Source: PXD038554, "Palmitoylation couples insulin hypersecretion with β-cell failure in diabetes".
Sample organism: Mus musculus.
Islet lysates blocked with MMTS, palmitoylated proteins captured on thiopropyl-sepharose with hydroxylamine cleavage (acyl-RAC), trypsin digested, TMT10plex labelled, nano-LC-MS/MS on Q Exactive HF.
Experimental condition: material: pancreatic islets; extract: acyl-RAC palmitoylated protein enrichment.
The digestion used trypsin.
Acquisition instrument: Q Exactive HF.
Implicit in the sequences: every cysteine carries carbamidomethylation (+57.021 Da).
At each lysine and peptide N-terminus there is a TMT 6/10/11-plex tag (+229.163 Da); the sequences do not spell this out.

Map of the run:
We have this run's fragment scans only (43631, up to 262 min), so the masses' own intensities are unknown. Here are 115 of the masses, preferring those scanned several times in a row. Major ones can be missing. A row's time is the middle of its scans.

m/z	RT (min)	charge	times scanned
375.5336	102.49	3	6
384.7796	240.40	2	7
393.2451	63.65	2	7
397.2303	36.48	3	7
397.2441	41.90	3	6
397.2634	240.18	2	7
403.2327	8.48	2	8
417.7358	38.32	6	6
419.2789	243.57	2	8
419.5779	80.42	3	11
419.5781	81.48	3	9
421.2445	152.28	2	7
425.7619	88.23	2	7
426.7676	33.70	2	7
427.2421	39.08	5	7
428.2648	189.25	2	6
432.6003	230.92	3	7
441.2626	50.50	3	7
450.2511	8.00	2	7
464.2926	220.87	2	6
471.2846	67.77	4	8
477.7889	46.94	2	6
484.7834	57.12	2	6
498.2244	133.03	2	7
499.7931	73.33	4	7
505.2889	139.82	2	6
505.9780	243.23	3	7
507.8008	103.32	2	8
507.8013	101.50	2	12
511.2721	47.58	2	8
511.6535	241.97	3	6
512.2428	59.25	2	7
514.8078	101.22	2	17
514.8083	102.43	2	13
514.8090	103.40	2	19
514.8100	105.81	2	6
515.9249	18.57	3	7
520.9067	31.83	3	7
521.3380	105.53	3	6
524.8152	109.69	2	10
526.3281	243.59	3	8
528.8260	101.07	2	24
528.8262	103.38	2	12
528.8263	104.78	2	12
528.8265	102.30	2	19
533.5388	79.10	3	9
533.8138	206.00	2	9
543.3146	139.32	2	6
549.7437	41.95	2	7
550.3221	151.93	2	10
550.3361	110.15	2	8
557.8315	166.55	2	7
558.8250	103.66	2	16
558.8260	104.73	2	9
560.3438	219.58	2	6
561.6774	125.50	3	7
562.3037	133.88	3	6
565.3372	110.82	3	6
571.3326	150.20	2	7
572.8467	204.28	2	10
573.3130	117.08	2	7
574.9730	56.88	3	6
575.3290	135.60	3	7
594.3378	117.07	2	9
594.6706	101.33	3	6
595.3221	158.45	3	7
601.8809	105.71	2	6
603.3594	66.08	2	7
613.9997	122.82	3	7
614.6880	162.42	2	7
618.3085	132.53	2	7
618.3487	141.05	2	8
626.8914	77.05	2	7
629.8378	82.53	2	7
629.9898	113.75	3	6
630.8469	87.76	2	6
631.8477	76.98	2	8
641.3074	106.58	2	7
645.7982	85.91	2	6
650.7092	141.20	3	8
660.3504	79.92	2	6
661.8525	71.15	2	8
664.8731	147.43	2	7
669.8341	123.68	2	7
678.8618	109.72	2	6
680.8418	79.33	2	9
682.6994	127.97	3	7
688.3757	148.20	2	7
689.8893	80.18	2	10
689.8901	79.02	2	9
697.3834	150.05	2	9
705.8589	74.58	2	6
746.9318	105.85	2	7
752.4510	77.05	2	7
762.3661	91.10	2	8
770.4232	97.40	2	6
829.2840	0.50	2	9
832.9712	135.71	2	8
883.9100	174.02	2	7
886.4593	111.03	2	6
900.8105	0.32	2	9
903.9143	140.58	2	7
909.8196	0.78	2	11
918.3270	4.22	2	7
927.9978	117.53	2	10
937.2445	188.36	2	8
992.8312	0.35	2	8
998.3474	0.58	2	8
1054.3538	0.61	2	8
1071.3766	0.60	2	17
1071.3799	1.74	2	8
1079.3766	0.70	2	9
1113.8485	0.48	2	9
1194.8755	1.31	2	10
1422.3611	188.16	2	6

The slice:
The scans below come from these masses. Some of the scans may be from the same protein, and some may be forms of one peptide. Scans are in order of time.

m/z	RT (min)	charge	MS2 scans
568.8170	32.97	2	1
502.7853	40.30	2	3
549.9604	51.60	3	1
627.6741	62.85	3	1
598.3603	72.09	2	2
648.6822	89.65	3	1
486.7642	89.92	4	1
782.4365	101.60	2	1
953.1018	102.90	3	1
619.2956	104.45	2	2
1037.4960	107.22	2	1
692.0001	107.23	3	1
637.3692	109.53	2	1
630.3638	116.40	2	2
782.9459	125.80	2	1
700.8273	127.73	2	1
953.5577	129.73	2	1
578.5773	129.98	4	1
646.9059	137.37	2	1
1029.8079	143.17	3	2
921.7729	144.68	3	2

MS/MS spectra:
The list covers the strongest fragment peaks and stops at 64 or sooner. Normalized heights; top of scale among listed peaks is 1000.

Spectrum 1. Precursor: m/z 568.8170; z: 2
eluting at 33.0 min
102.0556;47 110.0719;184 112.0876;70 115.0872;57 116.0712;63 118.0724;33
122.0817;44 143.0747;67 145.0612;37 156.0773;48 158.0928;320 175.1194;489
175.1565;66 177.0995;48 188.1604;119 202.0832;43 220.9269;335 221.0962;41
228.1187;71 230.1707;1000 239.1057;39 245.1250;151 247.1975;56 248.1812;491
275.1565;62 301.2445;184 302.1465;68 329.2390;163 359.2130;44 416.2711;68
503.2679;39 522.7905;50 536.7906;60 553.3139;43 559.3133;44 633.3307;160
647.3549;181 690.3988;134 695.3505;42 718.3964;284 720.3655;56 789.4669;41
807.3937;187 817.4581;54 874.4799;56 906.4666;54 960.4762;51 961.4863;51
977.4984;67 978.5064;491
Fragment matches:
175.1194: y1
633.3307: y7
720.3655: y8
807.3937: y9
329.2390: b1
416.2711: b2
647.3549: b5
718.3964: b6
817.4581: b7
874.4799: b8
158.0928: y1-NH3
245.1250: y2-NH3
302.1465: y3-NH3
301.2445: a1
690.3988: a6
789.4669: a7
559.3133: precursor-H2O^2+
112.0876: imm R-NH3
230.1707: intact tag
Interpretation: VSSSGAVGSR as its M+1 isotope - 99%
Protein: Keratin, type I cytoskeletal 24 (Krt24, A1L317) (or a close relative), a common contaminant

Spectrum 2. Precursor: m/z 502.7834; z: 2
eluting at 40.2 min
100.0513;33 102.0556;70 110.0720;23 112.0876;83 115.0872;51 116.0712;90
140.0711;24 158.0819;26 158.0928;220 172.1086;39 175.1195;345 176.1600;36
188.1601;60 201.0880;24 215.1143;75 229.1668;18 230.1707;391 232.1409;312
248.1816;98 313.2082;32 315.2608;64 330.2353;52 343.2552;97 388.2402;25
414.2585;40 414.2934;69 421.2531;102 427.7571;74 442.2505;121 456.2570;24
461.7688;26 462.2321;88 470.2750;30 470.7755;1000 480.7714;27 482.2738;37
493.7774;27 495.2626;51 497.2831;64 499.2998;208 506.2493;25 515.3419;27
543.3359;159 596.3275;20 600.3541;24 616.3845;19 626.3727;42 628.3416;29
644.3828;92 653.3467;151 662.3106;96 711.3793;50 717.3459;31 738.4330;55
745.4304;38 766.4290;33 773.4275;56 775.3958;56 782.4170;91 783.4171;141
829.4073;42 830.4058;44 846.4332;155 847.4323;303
Fragment matches:
175.1195: y1
232.1409: y2
462.2321: y4
662.3106: y6
343.2552: b1
414.2934: b2
543.3359: b3
644.3828: b4
773.4275: b5
158.0928: y1-NH3
215.1143: y2-NH3
626.3727: b4-H2O
315.2608: a1
515.3419: a3
616.3845: a4
745.4304: a5
493.7774: precursor-H2O^2+
102.0556: imm E
112.0876: imm R-NH3
230.1707: intact tag
Interpretation: LAETEGR - 98%

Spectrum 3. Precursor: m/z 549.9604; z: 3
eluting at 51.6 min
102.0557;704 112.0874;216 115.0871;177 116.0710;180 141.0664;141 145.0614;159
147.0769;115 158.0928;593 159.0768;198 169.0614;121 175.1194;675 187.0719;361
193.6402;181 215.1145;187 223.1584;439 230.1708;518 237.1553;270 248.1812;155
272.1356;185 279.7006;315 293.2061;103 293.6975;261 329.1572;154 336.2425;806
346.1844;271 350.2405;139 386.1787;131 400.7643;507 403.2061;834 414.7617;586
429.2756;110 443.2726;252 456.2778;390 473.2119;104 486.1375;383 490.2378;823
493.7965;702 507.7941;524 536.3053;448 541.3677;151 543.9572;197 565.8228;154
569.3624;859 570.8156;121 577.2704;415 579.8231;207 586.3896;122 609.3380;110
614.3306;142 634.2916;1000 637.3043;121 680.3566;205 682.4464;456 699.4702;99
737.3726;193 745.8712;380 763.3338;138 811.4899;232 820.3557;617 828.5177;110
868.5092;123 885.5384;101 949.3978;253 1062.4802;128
Fragment matches:
175.1194: y1
346.1844: y4
403.2061: y5
490.2378: y6
577.2704: y7
634.2916: y8
763.3338: y9
820.3557: y10
949.3978: y11
1062.4802: y12
193.6402: b1^2+
237.1553: b2^2+
586.3896: b3
293.6975: b3^2+
699.4702: b4
350.2405: b4^2+
828.5177: b5
414.7617: b5^2+
885.5384: b6
443.2726: b6^2+
507.7941: b7^2+
536.3053: b8^2+
579.8231: b9^2+
680.3566: b12^2+
158.0928: y1-NH3
215.1145: y2-NH3
272.1356: y3-NH3
329.1572: y4-NH3
386.1787: y5-NH3
473.2119: y6-NH3
456.2778: b2-NH3
569.3624: b3-NH3
682.4464: b4-NH3
811.4899: b5-NH3
868.5092: b6-NH3
570.8156: b9-H2O^2+
614.3306: b10-H2O^2+
543.9572: precursor-H2O^3+
145.0614: internal GS
159.0768: internal EG-CO
169.0614: internal EG-H2O
187.0719: internal EG
102.0557: imm E
112.0874: imm R-NH3
230.1708: intact tag
Interpretation: RSLLEGEGSSGGGGR - 99%

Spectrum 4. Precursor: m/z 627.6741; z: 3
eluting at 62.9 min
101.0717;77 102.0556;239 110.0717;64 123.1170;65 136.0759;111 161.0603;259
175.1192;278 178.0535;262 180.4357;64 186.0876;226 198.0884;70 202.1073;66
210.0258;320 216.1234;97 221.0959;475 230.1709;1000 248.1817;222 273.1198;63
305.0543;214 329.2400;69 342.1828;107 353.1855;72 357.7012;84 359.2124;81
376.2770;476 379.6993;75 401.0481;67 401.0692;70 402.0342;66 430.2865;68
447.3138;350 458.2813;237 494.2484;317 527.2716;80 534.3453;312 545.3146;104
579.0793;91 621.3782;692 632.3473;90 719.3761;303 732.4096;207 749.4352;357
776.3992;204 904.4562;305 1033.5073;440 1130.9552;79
Fragment matches:
376.2770: y1
447.3138: y2
534.3453: y3
621.3782: y4
749.4352: y5
359.2124: b1
458.2813: b2
545.3146: b3
632.3473: b4
719.3761: b5
776.3992: b6
904.4562: b7
1033.5073: b8
732.4096: y5-NH3
430.2865: a2
186.0876: internal GQ
273.1198: internal SGQ
101.0717: imm Q
102.0556: imm E
230.1709: intact tag
Interpretation: EVSSSGQEVQSSAK - 99%

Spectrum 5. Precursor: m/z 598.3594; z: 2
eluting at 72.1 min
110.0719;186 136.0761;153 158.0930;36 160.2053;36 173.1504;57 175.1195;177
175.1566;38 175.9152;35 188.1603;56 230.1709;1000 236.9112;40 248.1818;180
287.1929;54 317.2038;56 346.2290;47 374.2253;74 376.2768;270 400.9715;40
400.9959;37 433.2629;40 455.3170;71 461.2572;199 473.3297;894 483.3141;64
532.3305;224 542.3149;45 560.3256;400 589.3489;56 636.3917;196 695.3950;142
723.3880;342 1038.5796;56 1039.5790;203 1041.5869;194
Fragment matches:
376.2768: y1
473.3297: y2
636.3917: y3
287.1929: b1
374.2253: b2
461.2572: b3
560.3256: b4
723.3880: b5
455.3170: y2-H2O
542.3149: b4-H2O
346.2290: a2
433.2629: a3
532.3305: a4
695.3950: a5
589.3489: precursor-H2O^2+
136.0761: imm Y
230.1709: intact tag
Interpretation: GSSVYPK - 99%
Protein: Tetraspanin-8 (Tspan8, Q8R3G9)

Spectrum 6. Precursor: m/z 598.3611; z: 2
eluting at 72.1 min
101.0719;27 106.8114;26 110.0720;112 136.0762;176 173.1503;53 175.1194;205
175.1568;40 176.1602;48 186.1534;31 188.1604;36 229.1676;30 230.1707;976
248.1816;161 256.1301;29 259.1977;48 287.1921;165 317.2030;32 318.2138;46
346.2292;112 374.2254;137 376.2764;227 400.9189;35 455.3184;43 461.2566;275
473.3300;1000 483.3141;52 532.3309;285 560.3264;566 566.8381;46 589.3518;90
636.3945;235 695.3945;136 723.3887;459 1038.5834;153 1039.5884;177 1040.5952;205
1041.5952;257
The same precursor as scan 5 and at about the same time. The peaks in common include scan 5's b1, b2, b3, b4, b5, y1, y2 and y3.
Fragment matches:
376.2764: y1
473.3300: y2
636.3945: y3
287.1921: b1
374.2254: b2
461.2566: b3
560.3264: b4
723.3887: b5
455.3184: y2-H2O
259.1977: a1
346.2292: a2
532.3309: a4
695.3945: a5
589.3518: precursor-H2O^2+
136.0762: imm Y
230.1707: intact tag
Interpretation: GSSVYPK - 99%
Protein: Tetraspanin-8 (Tspan8, Q8R3G9)

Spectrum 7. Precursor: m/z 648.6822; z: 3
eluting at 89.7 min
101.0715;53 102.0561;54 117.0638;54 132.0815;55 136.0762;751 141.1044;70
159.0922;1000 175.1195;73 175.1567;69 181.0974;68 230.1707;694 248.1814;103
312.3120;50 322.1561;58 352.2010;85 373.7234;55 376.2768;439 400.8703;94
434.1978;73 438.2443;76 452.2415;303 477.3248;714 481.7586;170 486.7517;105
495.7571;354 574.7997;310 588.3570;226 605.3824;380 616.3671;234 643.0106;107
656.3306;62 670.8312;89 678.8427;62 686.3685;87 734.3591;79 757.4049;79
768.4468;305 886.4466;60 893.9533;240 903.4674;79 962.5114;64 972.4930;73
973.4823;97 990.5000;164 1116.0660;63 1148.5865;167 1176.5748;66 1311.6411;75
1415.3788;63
Fragment matches:
376.2768: y1
477.3248: y2
605.3824: y3
768.4468: y4
352.2010: b4^2+
903.4674: b6
452.2415: b6^2+
990.5000: b7
495.7571: b7^2+
734.3591: b10^2+
588.3570: y3-NH3
686.3685: b4-NH3
757.4049: b5-NH3
886.4466: b6-NH3
972.4930: b7-H2O
973.4823: b7-NH3
486.7517: b7-H2O^2+
962.5114: a7
643.0106: precursor-NH3^3+
101.0715: imm Q
102.0561: imm E
136.0762: imm Y
159.0922: imm W
230.1707: intact tag
Interpretation: SRTEAESWYQTK - 99%

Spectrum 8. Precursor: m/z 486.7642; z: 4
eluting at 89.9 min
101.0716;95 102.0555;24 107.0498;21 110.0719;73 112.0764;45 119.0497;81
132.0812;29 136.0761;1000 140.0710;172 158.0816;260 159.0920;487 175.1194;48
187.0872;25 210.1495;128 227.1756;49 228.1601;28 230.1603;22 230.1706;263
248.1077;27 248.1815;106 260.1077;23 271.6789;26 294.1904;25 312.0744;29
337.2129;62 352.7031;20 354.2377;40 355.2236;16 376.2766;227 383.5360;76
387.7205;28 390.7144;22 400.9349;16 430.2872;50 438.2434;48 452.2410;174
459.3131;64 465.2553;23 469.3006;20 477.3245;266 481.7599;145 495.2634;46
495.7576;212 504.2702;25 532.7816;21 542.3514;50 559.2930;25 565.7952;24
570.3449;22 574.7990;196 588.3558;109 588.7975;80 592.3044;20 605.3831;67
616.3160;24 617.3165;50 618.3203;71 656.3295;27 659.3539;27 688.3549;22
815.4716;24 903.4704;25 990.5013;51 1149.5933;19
The same neutral mass as scan 7, in a different charge state and at about the same time. Recurring here: scan 7's b6, b6^2+, b7, b7^2+, y1, y2 and y3.
Fragment matches:
376.2766: y1
477.3245: y2
605.3831: y3
387.7205: b5^2+
903.4704: b6
452.2410: b6^2+
990.5013: b7
495.7576: b7^2+
588.7975: b8^2+
459.3131: y2-H2O
230.1603: y2-H2O^2+
588.3558: y3-NH3
294.1904: y3-H2O^2+
101.0716: imm Q
102.0555: imm E
136.0761: imm Y
159.0920: imm W
230.1706: intact tag
Interpretation: SRTEAESWYQTK - 99%

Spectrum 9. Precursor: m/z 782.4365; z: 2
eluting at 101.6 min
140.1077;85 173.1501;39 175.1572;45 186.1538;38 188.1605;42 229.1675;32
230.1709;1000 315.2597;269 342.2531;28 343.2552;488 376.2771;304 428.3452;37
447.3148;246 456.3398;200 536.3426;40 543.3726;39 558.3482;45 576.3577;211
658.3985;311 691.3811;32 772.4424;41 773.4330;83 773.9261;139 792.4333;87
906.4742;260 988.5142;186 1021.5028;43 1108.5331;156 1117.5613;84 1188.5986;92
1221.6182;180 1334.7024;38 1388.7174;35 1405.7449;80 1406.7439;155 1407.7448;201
Fragment matches:
376.2771: y1
447.3148: y2
576.3577: y3
691.3811: y4
792.4333: y5
906.4742: y6
1021.5028: y7
1108.5331: y8
1221.6182: y9
343.2552: b1
456.3398: b2
543.3726: b3
658.3985: b4
772.4424: b5
988.5142: b7
1117.5613: b8
1188.5986: b9
558.3482: y3-H2O
315.2597: a1
428.3452: a2
773.4330: precursor-H2O^2+
773.9261: precursor-NH3^2+
230.1709: intact tag
Interpretation: LLSDNTDEAK - 99%
Protein: Tetraspanin-8 (Tspan8, Q8R3G9)

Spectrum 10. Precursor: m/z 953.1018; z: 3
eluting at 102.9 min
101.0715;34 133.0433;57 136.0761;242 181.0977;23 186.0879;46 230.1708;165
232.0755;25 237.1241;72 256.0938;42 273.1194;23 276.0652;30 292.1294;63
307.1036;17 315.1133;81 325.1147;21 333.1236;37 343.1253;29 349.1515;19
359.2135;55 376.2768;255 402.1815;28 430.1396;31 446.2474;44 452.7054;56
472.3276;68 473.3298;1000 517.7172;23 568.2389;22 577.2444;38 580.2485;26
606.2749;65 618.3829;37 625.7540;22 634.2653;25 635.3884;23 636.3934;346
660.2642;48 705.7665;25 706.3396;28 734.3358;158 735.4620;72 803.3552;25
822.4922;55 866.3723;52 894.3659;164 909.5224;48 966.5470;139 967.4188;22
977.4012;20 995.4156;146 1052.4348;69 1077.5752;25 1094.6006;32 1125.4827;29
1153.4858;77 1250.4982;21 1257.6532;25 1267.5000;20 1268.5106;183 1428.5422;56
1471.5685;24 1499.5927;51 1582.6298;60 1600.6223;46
Against scan 6, the neutral mass is about 1661.58 Da heavier. The peaks in common include that scan's y1, y2 and y3.
Fragment matches:
376.2768: y1
473.3298: y2
636.3934: y3
735.4620: y4
822.4922: y5
909.5224: y6
966.5470: y7
1094.6006: y8
359.2135: b1
446.2474: b2
606.2749: b3
734.3358: b4
894.3659: b5
995.4156: b6
1052.4348: b7
1153.4858: b8
1268.5106: b9
1428.5422: b10
1600.6223: b12
618.3829: y3-H2O
1077.5752: y8-NH3
977.4012: b6-H2O
1250.4982: b9-H2O
1582.6298: b12-H2O
706.3396: a4
866.3723: a5
967.4188: a6
1125.4827: a8
186.0879: internal QG
232.0755: internal CA
273.1194: internal QGS
276.0652: internal DC
292.1294: internal YQ
315.1133: internal CAT-H2O
333.1236: internal CAT
349.1515: internal YQG
101.0715: imm Q
133.0433: imm C(cam)
136.0761: imm Y
230.1708: intact tag
Interpretation: ESCQCTGTDCATYQGSSVYPK - 99%
Protein: Tetraspanin-8 (Tspan8, Q8R3G9)

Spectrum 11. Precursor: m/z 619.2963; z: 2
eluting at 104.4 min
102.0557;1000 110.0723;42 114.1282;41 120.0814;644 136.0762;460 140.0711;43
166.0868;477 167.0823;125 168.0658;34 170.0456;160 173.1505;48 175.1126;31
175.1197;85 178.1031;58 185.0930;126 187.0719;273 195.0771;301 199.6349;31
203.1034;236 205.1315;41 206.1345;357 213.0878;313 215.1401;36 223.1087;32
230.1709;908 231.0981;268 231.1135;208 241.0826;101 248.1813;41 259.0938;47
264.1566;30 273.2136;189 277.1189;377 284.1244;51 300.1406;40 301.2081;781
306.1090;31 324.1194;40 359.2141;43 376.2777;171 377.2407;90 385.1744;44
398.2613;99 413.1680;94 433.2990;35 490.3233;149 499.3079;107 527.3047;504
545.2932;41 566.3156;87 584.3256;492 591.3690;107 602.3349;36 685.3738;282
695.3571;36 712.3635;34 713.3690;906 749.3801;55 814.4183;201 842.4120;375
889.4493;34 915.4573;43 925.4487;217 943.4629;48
Fragment matches:
166.0868: y1
301.2081: b1
398.2613: b2
527.3047: b3
584.3256: b4
713.3690: b5
842.4120: b6
943.4629: b7
277.1189: y2-H2O
566.3156: b4-H2O
695.3571: b5-H2O
925.4487: b7-H2O
273.2136: a1
499.3079: a3
685.3738: a5
814.4183: a6
187.0719: internal EG
203.1034: internal ET-CO
213.0878: internal ET-H2O
231.0981: internal ET
241.0826: internal EE-H2O
259.0938: internal EE
284.1244: internal PEG
413.1680: internal PEGE
102.0557: imm E
120.0814: imm F
230.1709: intact tag
Interpretation: APEGEETEF - 99%
Protein: DnaJ homolog subfamily C member 5 (Dnajc5, P60904)

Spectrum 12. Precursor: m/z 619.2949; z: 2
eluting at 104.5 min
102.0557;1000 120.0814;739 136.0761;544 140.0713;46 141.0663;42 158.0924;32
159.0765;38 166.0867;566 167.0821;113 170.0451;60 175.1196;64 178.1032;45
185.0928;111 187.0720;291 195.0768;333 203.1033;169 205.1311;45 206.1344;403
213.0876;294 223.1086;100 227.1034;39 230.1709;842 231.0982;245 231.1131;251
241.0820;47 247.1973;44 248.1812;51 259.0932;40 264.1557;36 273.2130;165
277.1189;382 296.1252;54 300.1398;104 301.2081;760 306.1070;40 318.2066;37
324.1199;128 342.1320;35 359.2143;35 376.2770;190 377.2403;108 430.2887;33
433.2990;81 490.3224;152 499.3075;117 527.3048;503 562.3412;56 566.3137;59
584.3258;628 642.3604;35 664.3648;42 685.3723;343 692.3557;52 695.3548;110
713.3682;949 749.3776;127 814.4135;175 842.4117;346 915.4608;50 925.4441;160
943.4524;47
The same precursor as scan 11 and at about the same time. Shared peaks include scan 11's b1, b3, b4, b5, b6, b7 and y1.
Fragment matches:
166.0867: y1
301.2081: b1
527.3048: b3
584.3258: b4
713.3682: b5
842.4117: b6
943.4524: b7
277.1189: y2-H2O
566.3137: b4-H2O
695.3548: b5-H2O
925.4441: b7-H2O
273.2130: a1
499.3075: a3
685.3723: a5
814.4135: a6
915.4608: a7
159.0765: internal EG-CO
187.0720: internal EG
203.1033: internal ET-CO
213.0876: internal ET-H2O
227.1034: internal PE
231.0982: internal ET
241.0820: internal EE-H2O
259.0932: internal EE
102.0557: imm E
120.0814: imm F
230.1709: intact tag
Interpretation: APEGEETEF - 99%
Protein: DnaJ homolog subfamily C member 5 (Dnajc5, P60904)

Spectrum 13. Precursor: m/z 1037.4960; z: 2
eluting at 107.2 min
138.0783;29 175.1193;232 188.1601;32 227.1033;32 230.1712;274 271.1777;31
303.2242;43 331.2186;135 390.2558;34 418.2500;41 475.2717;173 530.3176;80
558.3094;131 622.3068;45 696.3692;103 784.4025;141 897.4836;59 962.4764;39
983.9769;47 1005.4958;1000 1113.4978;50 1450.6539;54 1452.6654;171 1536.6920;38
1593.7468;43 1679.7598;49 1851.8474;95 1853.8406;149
Fragment matches:
175.1193: y1
696.3692: y6
1113.4978: y9
1452.6654: y12
331.2186: b1
418.2500: b2
475.2717: b3
622.3068: b4
271.1777: y2-NH3
1679.7598: y15-CH4SO
558.3094: b4-CH4SO
784.4025: b6-CH4SO
897.4836: b7-CH4SO
303.2242: a1
390.2558: a2
1005.4958: precursor-CH4SO^2+
230.1712: intact tag
Interpretation: TSGM(+15.99)PEICQEYSGTLR - 90%

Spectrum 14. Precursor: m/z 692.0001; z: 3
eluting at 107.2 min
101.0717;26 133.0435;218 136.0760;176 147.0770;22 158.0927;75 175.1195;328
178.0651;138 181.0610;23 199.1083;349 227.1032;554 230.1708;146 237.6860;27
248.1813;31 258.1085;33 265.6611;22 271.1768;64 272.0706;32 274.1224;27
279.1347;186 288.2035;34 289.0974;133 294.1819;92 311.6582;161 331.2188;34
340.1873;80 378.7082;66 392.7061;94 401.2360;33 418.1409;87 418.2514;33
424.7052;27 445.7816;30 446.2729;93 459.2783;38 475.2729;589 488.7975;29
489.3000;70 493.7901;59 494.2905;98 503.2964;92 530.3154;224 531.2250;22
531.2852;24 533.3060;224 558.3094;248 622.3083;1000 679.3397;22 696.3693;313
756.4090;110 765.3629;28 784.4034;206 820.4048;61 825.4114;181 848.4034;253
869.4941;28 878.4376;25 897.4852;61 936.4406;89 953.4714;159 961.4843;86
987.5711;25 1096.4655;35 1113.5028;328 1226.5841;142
The same neutral mass as scan 13, at another charge and at about the same time. Recurring here: scan 13's b1, b2, b3, b4, y1, y6 and y9.
Fragment matches:
175.1195: y1
288.2035: y2
446.2729: y4
533.3060: y5
696.3693: y6
825.4114: y7
953.4714: y8
1113.5028: y9
1226.5841: y10
331.2188: b1
418.2514: b2
475.2729: b3
622.3083: b4
848.4034: b6
961.4843: b7
158.0927: y1-NH3
271.1768: y2-NH3
679.3397: y6-NH3
936.4406: y8-NH3
1096.4655: y9-NH3
558.3094: b4-CH4SO
784.4034: b6-CH4SO
897.4852: b7-CH4SO
820.4048: a6
199.1083: internal PE-CO
227.1032: internal PE
258.1085: internal QE
274.1224: internal IC
289.0974: internal CQ
340.1873: internal PEI
418.1409: internal CQE
531.2250: internal EICQ
101.0717: imm Q
133.0435: imm C(cam)
136.0760: imm Y
230.1708: intact tag
Interpretation: TSGM(+15.99)PEICQEYSGTLR - 99%

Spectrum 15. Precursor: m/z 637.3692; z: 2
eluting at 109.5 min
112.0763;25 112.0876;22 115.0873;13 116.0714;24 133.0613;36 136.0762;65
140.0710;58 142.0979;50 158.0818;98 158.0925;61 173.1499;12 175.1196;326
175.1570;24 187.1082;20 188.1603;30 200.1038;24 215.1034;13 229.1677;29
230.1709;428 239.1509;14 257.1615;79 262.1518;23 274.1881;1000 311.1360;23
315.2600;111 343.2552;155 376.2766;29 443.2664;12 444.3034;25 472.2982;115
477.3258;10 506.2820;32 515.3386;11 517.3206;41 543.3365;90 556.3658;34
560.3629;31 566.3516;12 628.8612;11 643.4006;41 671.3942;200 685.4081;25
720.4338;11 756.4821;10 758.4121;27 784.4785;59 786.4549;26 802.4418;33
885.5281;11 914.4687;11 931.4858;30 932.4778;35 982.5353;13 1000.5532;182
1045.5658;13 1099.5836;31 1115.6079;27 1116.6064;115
Fragment matches:
175.1196: y1
274.1881: y2
802.4418: y7
931.4858: y8
343.2552: b1
472.2982: b2
543.3365: b3
671.3942: b4
784.4785: b5
885.5281: b6
1000.5532: b7
158.0925: y1-NH3
257.1615: y2-NH3
914.4687: y8-NH3
982.5353: b7-H2O
315.2600: a1
444.3034: a2
515.3386: a3
643.4006: a4
756.4821: a5
628.8612: precursor-NH3^2+
187.1082: internal DV-CO
200.1038: internal AQ
215.1034: internal DV
112.0876: imm R-NH3
230.1709: intact tag
Interpretation: LEAQITDVR - 99%

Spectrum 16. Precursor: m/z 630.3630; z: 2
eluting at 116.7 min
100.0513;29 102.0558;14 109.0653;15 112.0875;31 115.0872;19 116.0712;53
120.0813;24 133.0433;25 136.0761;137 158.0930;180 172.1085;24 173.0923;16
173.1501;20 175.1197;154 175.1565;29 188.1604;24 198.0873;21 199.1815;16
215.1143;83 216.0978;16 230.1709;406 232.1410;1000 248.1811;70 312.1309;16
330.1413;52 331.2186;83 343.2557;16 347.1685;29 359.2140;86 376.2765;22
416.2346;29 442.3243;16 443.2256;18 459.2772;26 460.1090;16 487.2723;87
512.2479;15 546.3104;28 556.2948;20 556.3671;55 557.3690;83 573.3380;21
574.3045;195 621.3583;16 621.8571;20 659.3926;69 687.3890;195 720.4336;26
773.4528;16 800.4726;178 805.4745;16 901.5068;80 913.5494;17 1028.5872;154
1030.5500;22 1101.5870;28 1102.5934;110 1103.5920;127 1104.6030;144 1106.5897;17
Fragment matches:
175.1197: y1
232.1410: y2
347.1685: y3
573.3380: y5
773.4528: y7
901.5068: y9
359.2140: b1
416.2346: b2
487.2723: b3
574.3045: b4
687.3890: b5
800.4726: b6
913.5494: b7
1028.5872: b8
158.0930: y1-NH3
215.1143: y2-NH3
330.1413: y3-NH3
443.2256: y4-NH3
556.2948: b4-H2O
331.2186: a1
459.2772: a3
546.3104: a4
659.3926: a5
621.3583: precursor-H2O^2+
198.0873: internal GAS-H2O
216.0978: internal GAS
102.0558: imm E
112.0875: imm R-NH3
230.1709: intact tag
621.8571: precursor-H2O^2+ 13C
Interpretation: EGASILLDGR - 99%
Protein: Methylmalonate-semialdehyde/malonate-semialdehyde dehydrogenase [acylating], mitochondrial (Aldh6a1, Q9EQ20)

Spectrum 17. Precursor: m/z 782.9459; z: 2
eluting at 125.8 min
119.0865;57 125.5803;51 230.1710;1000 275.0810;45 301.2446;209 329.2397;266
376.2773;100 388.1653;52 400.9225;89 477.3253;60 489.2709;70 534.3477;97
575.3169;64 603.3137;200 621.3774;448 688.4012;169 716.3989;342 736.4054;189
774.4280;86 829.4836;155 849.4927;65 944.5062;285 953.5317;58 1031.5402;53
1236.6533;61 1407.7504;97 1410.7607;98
Fragment matches:
376.2773: y1
477.3253: y2
534.3477: y3
621.3774: y4
736.4054: y5
849.4927: y6
1236.6533: y9
329.2397: b1
489.2709: b2
603.3137: b3
716.3989: b4
829.4836: b5
944.5062: b6
1031.5402: b7
301.2446: a1
575.3169: a3
688.4012: a4
774.4280: precursor-NH3^2+
275.0810: internal CN
388.1653: internal CNL
230.1710: intact tag
Interpretation: VCNLIDSGTK - 99%
Protein: Methylmalonate-semialdehyde/malonate-semialdehyde dehydrogenase [acylating], mitochondrial (Aldh6a1, Q9EQ20)

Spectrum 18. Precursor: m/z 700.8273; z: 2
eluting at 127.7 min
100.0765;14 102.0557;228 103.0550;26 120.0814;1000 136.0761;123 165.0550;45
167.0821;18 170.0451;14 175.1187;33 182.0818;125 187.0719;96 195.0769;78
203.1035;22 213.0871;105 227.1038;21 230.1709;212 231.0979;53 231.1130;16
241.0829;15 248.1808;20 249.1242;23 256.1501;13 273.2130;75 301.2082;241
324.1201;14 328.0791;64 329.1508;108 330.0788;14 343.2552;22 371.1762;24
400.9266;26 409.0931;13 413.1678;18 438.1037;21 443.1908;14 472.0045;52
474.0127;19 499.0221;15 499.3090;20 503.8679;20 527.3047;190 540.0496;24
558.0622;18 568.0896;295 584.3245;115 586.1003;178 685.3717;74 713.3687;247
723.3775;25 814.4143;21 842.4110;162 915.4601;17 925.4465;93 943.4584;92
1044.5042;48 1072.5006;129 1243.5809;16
Relative to scan 11, this peptide measures about 163.06 Da heavier. Shared peaks include that scan's b1, b3, b4, b5, b6 and b7. Moved by the same mass: that scan's y1 to 329.1508 (y2 here).
Fragment matches:
182.0818: y1
329.1508: y2
301.2082: b1
527.3047: b3
584.3245: b4
713.3687: b5
842.4110: b6
943.4584: b7
1072.5006: b8
925.4465: b7-H2O
273.2130: a1
499.3090: a3
685.3717: a5
814.4143: a6
915.4601: a7
1044.5042: a8
187.0719: internal EG
203.1035: internal ET-CO
213.0871: internal ET-H2O
227.1038: internal PE
231.0979: internal ET
413.1678: internal PEGE
102.0557: imm E
120.0814: imm F
136.0761: imm Y
230.1709: intact tag
Interpretation: APEGEETEFY - 99%
Protein: DnaJ homolog subfamily C member 5 (Dnajc5, P60904)

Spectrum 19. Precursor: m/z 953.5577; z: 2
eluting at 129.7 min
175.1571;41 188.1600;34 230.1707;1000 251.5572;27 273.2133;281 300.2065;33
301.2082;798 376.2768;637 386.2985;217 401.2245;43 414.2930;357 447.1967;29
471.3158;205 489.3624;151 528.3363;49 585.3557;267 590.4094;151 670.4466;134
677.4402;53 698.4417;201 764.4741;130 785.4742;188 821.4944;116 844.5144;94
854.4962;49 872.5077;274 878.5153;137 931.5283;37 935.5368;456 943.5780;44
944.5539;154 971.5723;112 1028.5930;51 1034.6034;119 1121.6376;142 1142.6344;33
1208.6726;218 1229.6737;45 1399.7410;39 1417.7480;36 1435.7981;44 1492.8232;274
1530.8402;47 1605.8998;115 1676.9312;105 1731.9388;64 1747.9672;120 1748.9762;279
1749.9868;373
Fragment matches:
376.2768: y1
489.3624: y2
590.4094: y3
677.4402: y4
764.4741: y5
821.4944: y6
878.5153: y7
935.5368: y8
1034.6034: y9
1121.6376: y10
1208.6726: y11
1435.7981: y14
1492.8232: y15
1605.8998: y16
301.2082: b1
414.2930: b2
471.3158: b3
528.3363: b4
585.3557: b5
698.4417: b6
785.4742: b7
872.5077: b8
971.5723: b9
1028.5930: b10
1142.6344: b12
1229.6737: b13
1417.7480: b15
1530.8402: b16
854.4962: b8-H2O
1399.7410: b15-H2O
273.2133: a1
386.2985: a2
670.4466: a6
844.5144: a8
943.5780: a9
944.5539: precursor-H2O^2+
230.1707: intact tag
Interpretation: AIGGGLSSVGGGSSTIK - 99%

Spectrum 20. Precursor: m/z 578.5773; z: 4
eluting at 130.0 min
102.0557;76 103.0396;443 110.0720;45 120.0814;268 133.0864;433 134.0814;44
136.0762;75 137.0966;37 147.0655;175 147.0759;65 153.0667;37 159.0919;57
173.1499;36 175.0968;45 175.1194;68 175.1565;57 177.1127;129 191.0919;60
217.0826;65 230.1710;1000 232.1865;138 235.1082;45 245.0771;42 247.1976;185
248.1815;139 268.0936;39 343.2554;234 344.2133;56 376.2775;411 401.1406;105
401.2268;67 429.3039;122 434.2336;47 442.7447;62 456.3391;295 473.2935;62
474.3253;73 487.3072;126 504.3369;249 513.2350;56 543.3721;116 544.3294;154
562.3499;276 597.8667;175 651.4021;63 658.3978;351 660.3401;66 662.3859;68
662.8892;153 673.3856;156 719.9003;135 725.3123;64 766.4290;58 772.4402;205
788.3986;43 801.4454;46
Compared with scan 9, the neutral mass is about 747.42 Da heavier. Recurring here: that scan's b1, b2, b3, b4, b5 and y1.
Fragment matches:
376.2775: y1
504.3369: y2
651.4021: y3
766.4290: y4
562.3499: y5^2+
597.8667: y6^2+
662.3859: y7^2+
719.9003: y8^2+
343.2554: b1
456.3391: b2
543.3721: b3
658.3978: b4
772.4402: b5
487.3072: y2-NH3
544.3294: internal AKD
102.0557: imm E
120.0814: imm F
230.1710: intact tag
Interpretation: LLSDNTDEAKDFQK - 99%
Protein: Tetraspanin-8 (Tspan8, Q8R3G9)

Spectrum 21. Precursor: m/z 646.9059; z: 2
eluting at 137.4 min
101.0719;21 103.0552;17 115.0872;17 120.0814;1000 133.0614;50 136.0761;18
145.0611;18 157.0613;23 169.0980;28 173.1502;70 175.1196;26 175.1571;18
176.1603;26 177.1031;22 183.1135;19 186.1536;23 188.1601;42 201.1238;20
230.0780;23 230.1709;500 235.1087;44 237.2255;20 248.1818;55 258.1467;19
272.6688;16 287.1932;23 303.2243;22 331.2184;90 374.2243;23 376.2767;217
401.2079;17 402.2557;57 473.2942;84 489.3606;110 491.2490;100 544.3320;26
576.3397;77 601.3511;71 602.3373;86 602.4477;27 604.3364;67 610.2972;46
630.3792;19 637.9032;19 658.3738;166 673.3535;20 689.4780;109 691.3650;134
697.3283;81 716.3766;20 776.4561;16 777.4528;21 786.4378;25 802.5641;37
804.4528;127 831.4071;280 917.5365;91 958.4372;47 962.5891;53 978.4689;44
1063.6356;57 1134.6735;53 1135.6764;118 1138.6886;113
Fragment matches:
376.2767: y1
489.3606: y2
602.4477: y3
689.4780: y4
802.5641: y5
962.5891: y6
331.2184: b1
491.2490: b2
604.3364: b3
691.3650: b4
804.4528: b5
917.5365: b6
473.2942: y6-NH3^2+
673.3535: b4-H2O
786.4378: b5-H2O
303.2243: a1
576.3397: a3
776.4561: a5
637.9032: precursor-H2O^2+
230.1709: intact tag
Interpretation: TCLSLIK - 99%
Protein: Tetraspanin-8 (Tspan8, Q8R3G9)
Likely co-fragmented peptide: GSLGGGFSSGGFSGGSFSR [z=3] - y1 175.1196, b2 374.2243, b4 544.3320, b5 601.3511, y6 610.2972, b6 658.3738, y7 697.3283, y10 958.4372

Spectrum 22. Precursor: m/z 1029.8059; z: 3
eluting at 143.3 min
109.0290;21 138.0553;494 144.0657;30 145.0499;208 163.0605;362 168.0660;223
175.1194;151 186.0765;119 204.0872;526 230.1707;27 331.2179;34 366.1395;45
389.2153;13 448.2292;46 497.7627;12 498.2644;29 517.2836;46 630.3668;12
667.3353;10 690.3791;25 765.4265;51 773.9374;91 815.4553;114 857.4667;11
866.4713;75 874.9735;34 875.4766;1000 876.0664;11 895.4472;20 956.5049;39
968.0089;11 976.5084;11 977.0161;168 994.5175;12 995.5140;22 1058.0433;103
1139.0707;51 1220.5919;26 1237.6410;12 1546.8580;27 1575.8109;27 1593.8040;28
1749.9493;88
Fragment matches:
175.1194: y1
389.2153: y3
690.3791: y6
331.2179: b1
517.2836: b3
630.3668: b4
138.0553: HexNAc fragment
144.0657: HexNAc fragment
168.0660: HexNAc-2H2O
186.0765: HexNAc-H2O
204.0872: HexNAc
366.1395: HexHexNAc
773.9374: Y0^2+
875.4766: Y1^2+
977.0161: Y2^2+
1058.0433: Y3^2+
1139.0707: Y4^2+
1546.8580: Y0
1749.9493: Y1
230.1707: intact tag
Interpretation: TGEIN(+1540.53)ITSIVDR - 90%

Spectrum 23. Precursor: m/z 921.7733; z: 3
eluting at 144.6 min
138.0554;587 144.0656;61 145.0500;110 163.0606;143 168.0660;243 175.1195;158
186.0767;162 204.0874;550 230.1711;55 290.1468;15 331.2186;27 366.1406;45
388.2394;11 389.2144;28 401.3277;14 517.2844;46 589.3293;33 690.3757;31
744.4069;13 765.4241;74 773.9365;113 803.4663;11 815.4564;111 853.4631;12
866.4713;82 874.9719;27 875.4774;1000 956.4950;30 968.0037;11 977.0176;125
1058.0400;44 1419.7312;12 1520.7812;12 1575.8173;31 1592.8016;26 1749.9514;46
Fragment matches:
175.1195: y1
290.1468: y2
389.2144: y3
589.3293: y5
690.3757: y6
803.4663: y7
331.2186: b1
388.2394: b2
517.2844: b3
744.4069: b5
138.0554: HexNAc fragment
144.0656: HexNAc fragment
168.0660: HexNAc-2H2O
186.0767: HexNAc-H2O
204.0874: HexNAc
366.1406: HexHexNAc
773.9365: Y0^2+
875.4774: Y1^2+
977.0176: Y2^2+
1058.0400: Y3^2+
1749.9514: Y1
230.1711: intact tag
Interpretation: TGEIN(+1216.42)ITSIVDR - 90%

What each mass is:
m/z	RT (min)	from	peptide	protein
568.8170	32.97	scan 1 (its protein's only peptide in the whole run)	VSSSGAVGSR as its M+1 isotope	Krt24 (or a close relative), a contaminant (rests on one peptide)
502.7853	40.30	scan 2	LAETEGR	-
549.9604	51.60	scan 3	RSLLEGEGSSGGGGR	-
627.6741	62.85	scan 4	EVSSSGQEVQSSAK	-
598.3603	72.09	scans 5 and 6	GSSVYPK	Tspan8
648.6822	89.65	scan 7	SRTEAESWYQTK	-
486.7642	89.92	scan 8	SRTEAESWYQTK	-
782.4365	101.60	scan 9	LLSDNTDEAK	Tspan8
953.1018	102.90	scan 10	ESCQCTGTDCATYQGSSVYPK	Tspan8
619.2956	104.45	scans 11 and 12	APEGEETEF	Dnajc5
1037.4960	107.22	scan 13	TSGM(+15.99)PEICQEYSGTLR	-
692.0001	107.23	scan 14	TSGM(+15.99)PEICQEYSGTLR	-
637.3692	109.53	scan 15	LEAQITDVR	-
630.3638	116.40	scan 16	EGASILLDGR	Aldh6a1
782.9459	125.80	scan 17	VCNLIDSGTK	Aldh6a1
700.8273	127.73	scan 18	APEGEETEFY	Dnajc5
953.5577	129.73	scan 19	AIGGGLSSVGGGSSTIK	-
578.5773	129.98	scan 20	LLSDNTDEAKDFQK	Tspan8
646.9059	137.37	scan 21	TCLSLIK	Tspan8
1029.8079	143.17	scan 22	TGEIN(+1540.53)ITSIVDR	-
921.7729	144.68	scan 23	TGEIN(+1216.42)ITSIVDR	-

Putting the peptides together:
- Scans 5, 6, 9, 10, 20 and 21: 5 peptides of Tetraspanin-8 (Tspan8, Q8R3G9). These scans cover residues 127-140 and 170-197 of its 235 residues.
- Scans 11, 12 and 18: 2 peptides of DnaJ homolog subfamily C member 5 (Dnajc5, P60904). These scans cover residues 140-149 of its 198 residues.
- Scans 16 and 17: 2 peptides of Methylmalonate-semialdehyde/malonate-semialdehyde dehydrogenase [acylating], mitochondrial (Aldh6a1, Q9EQ20). These scans cover residues 367-386 of its 535 residues.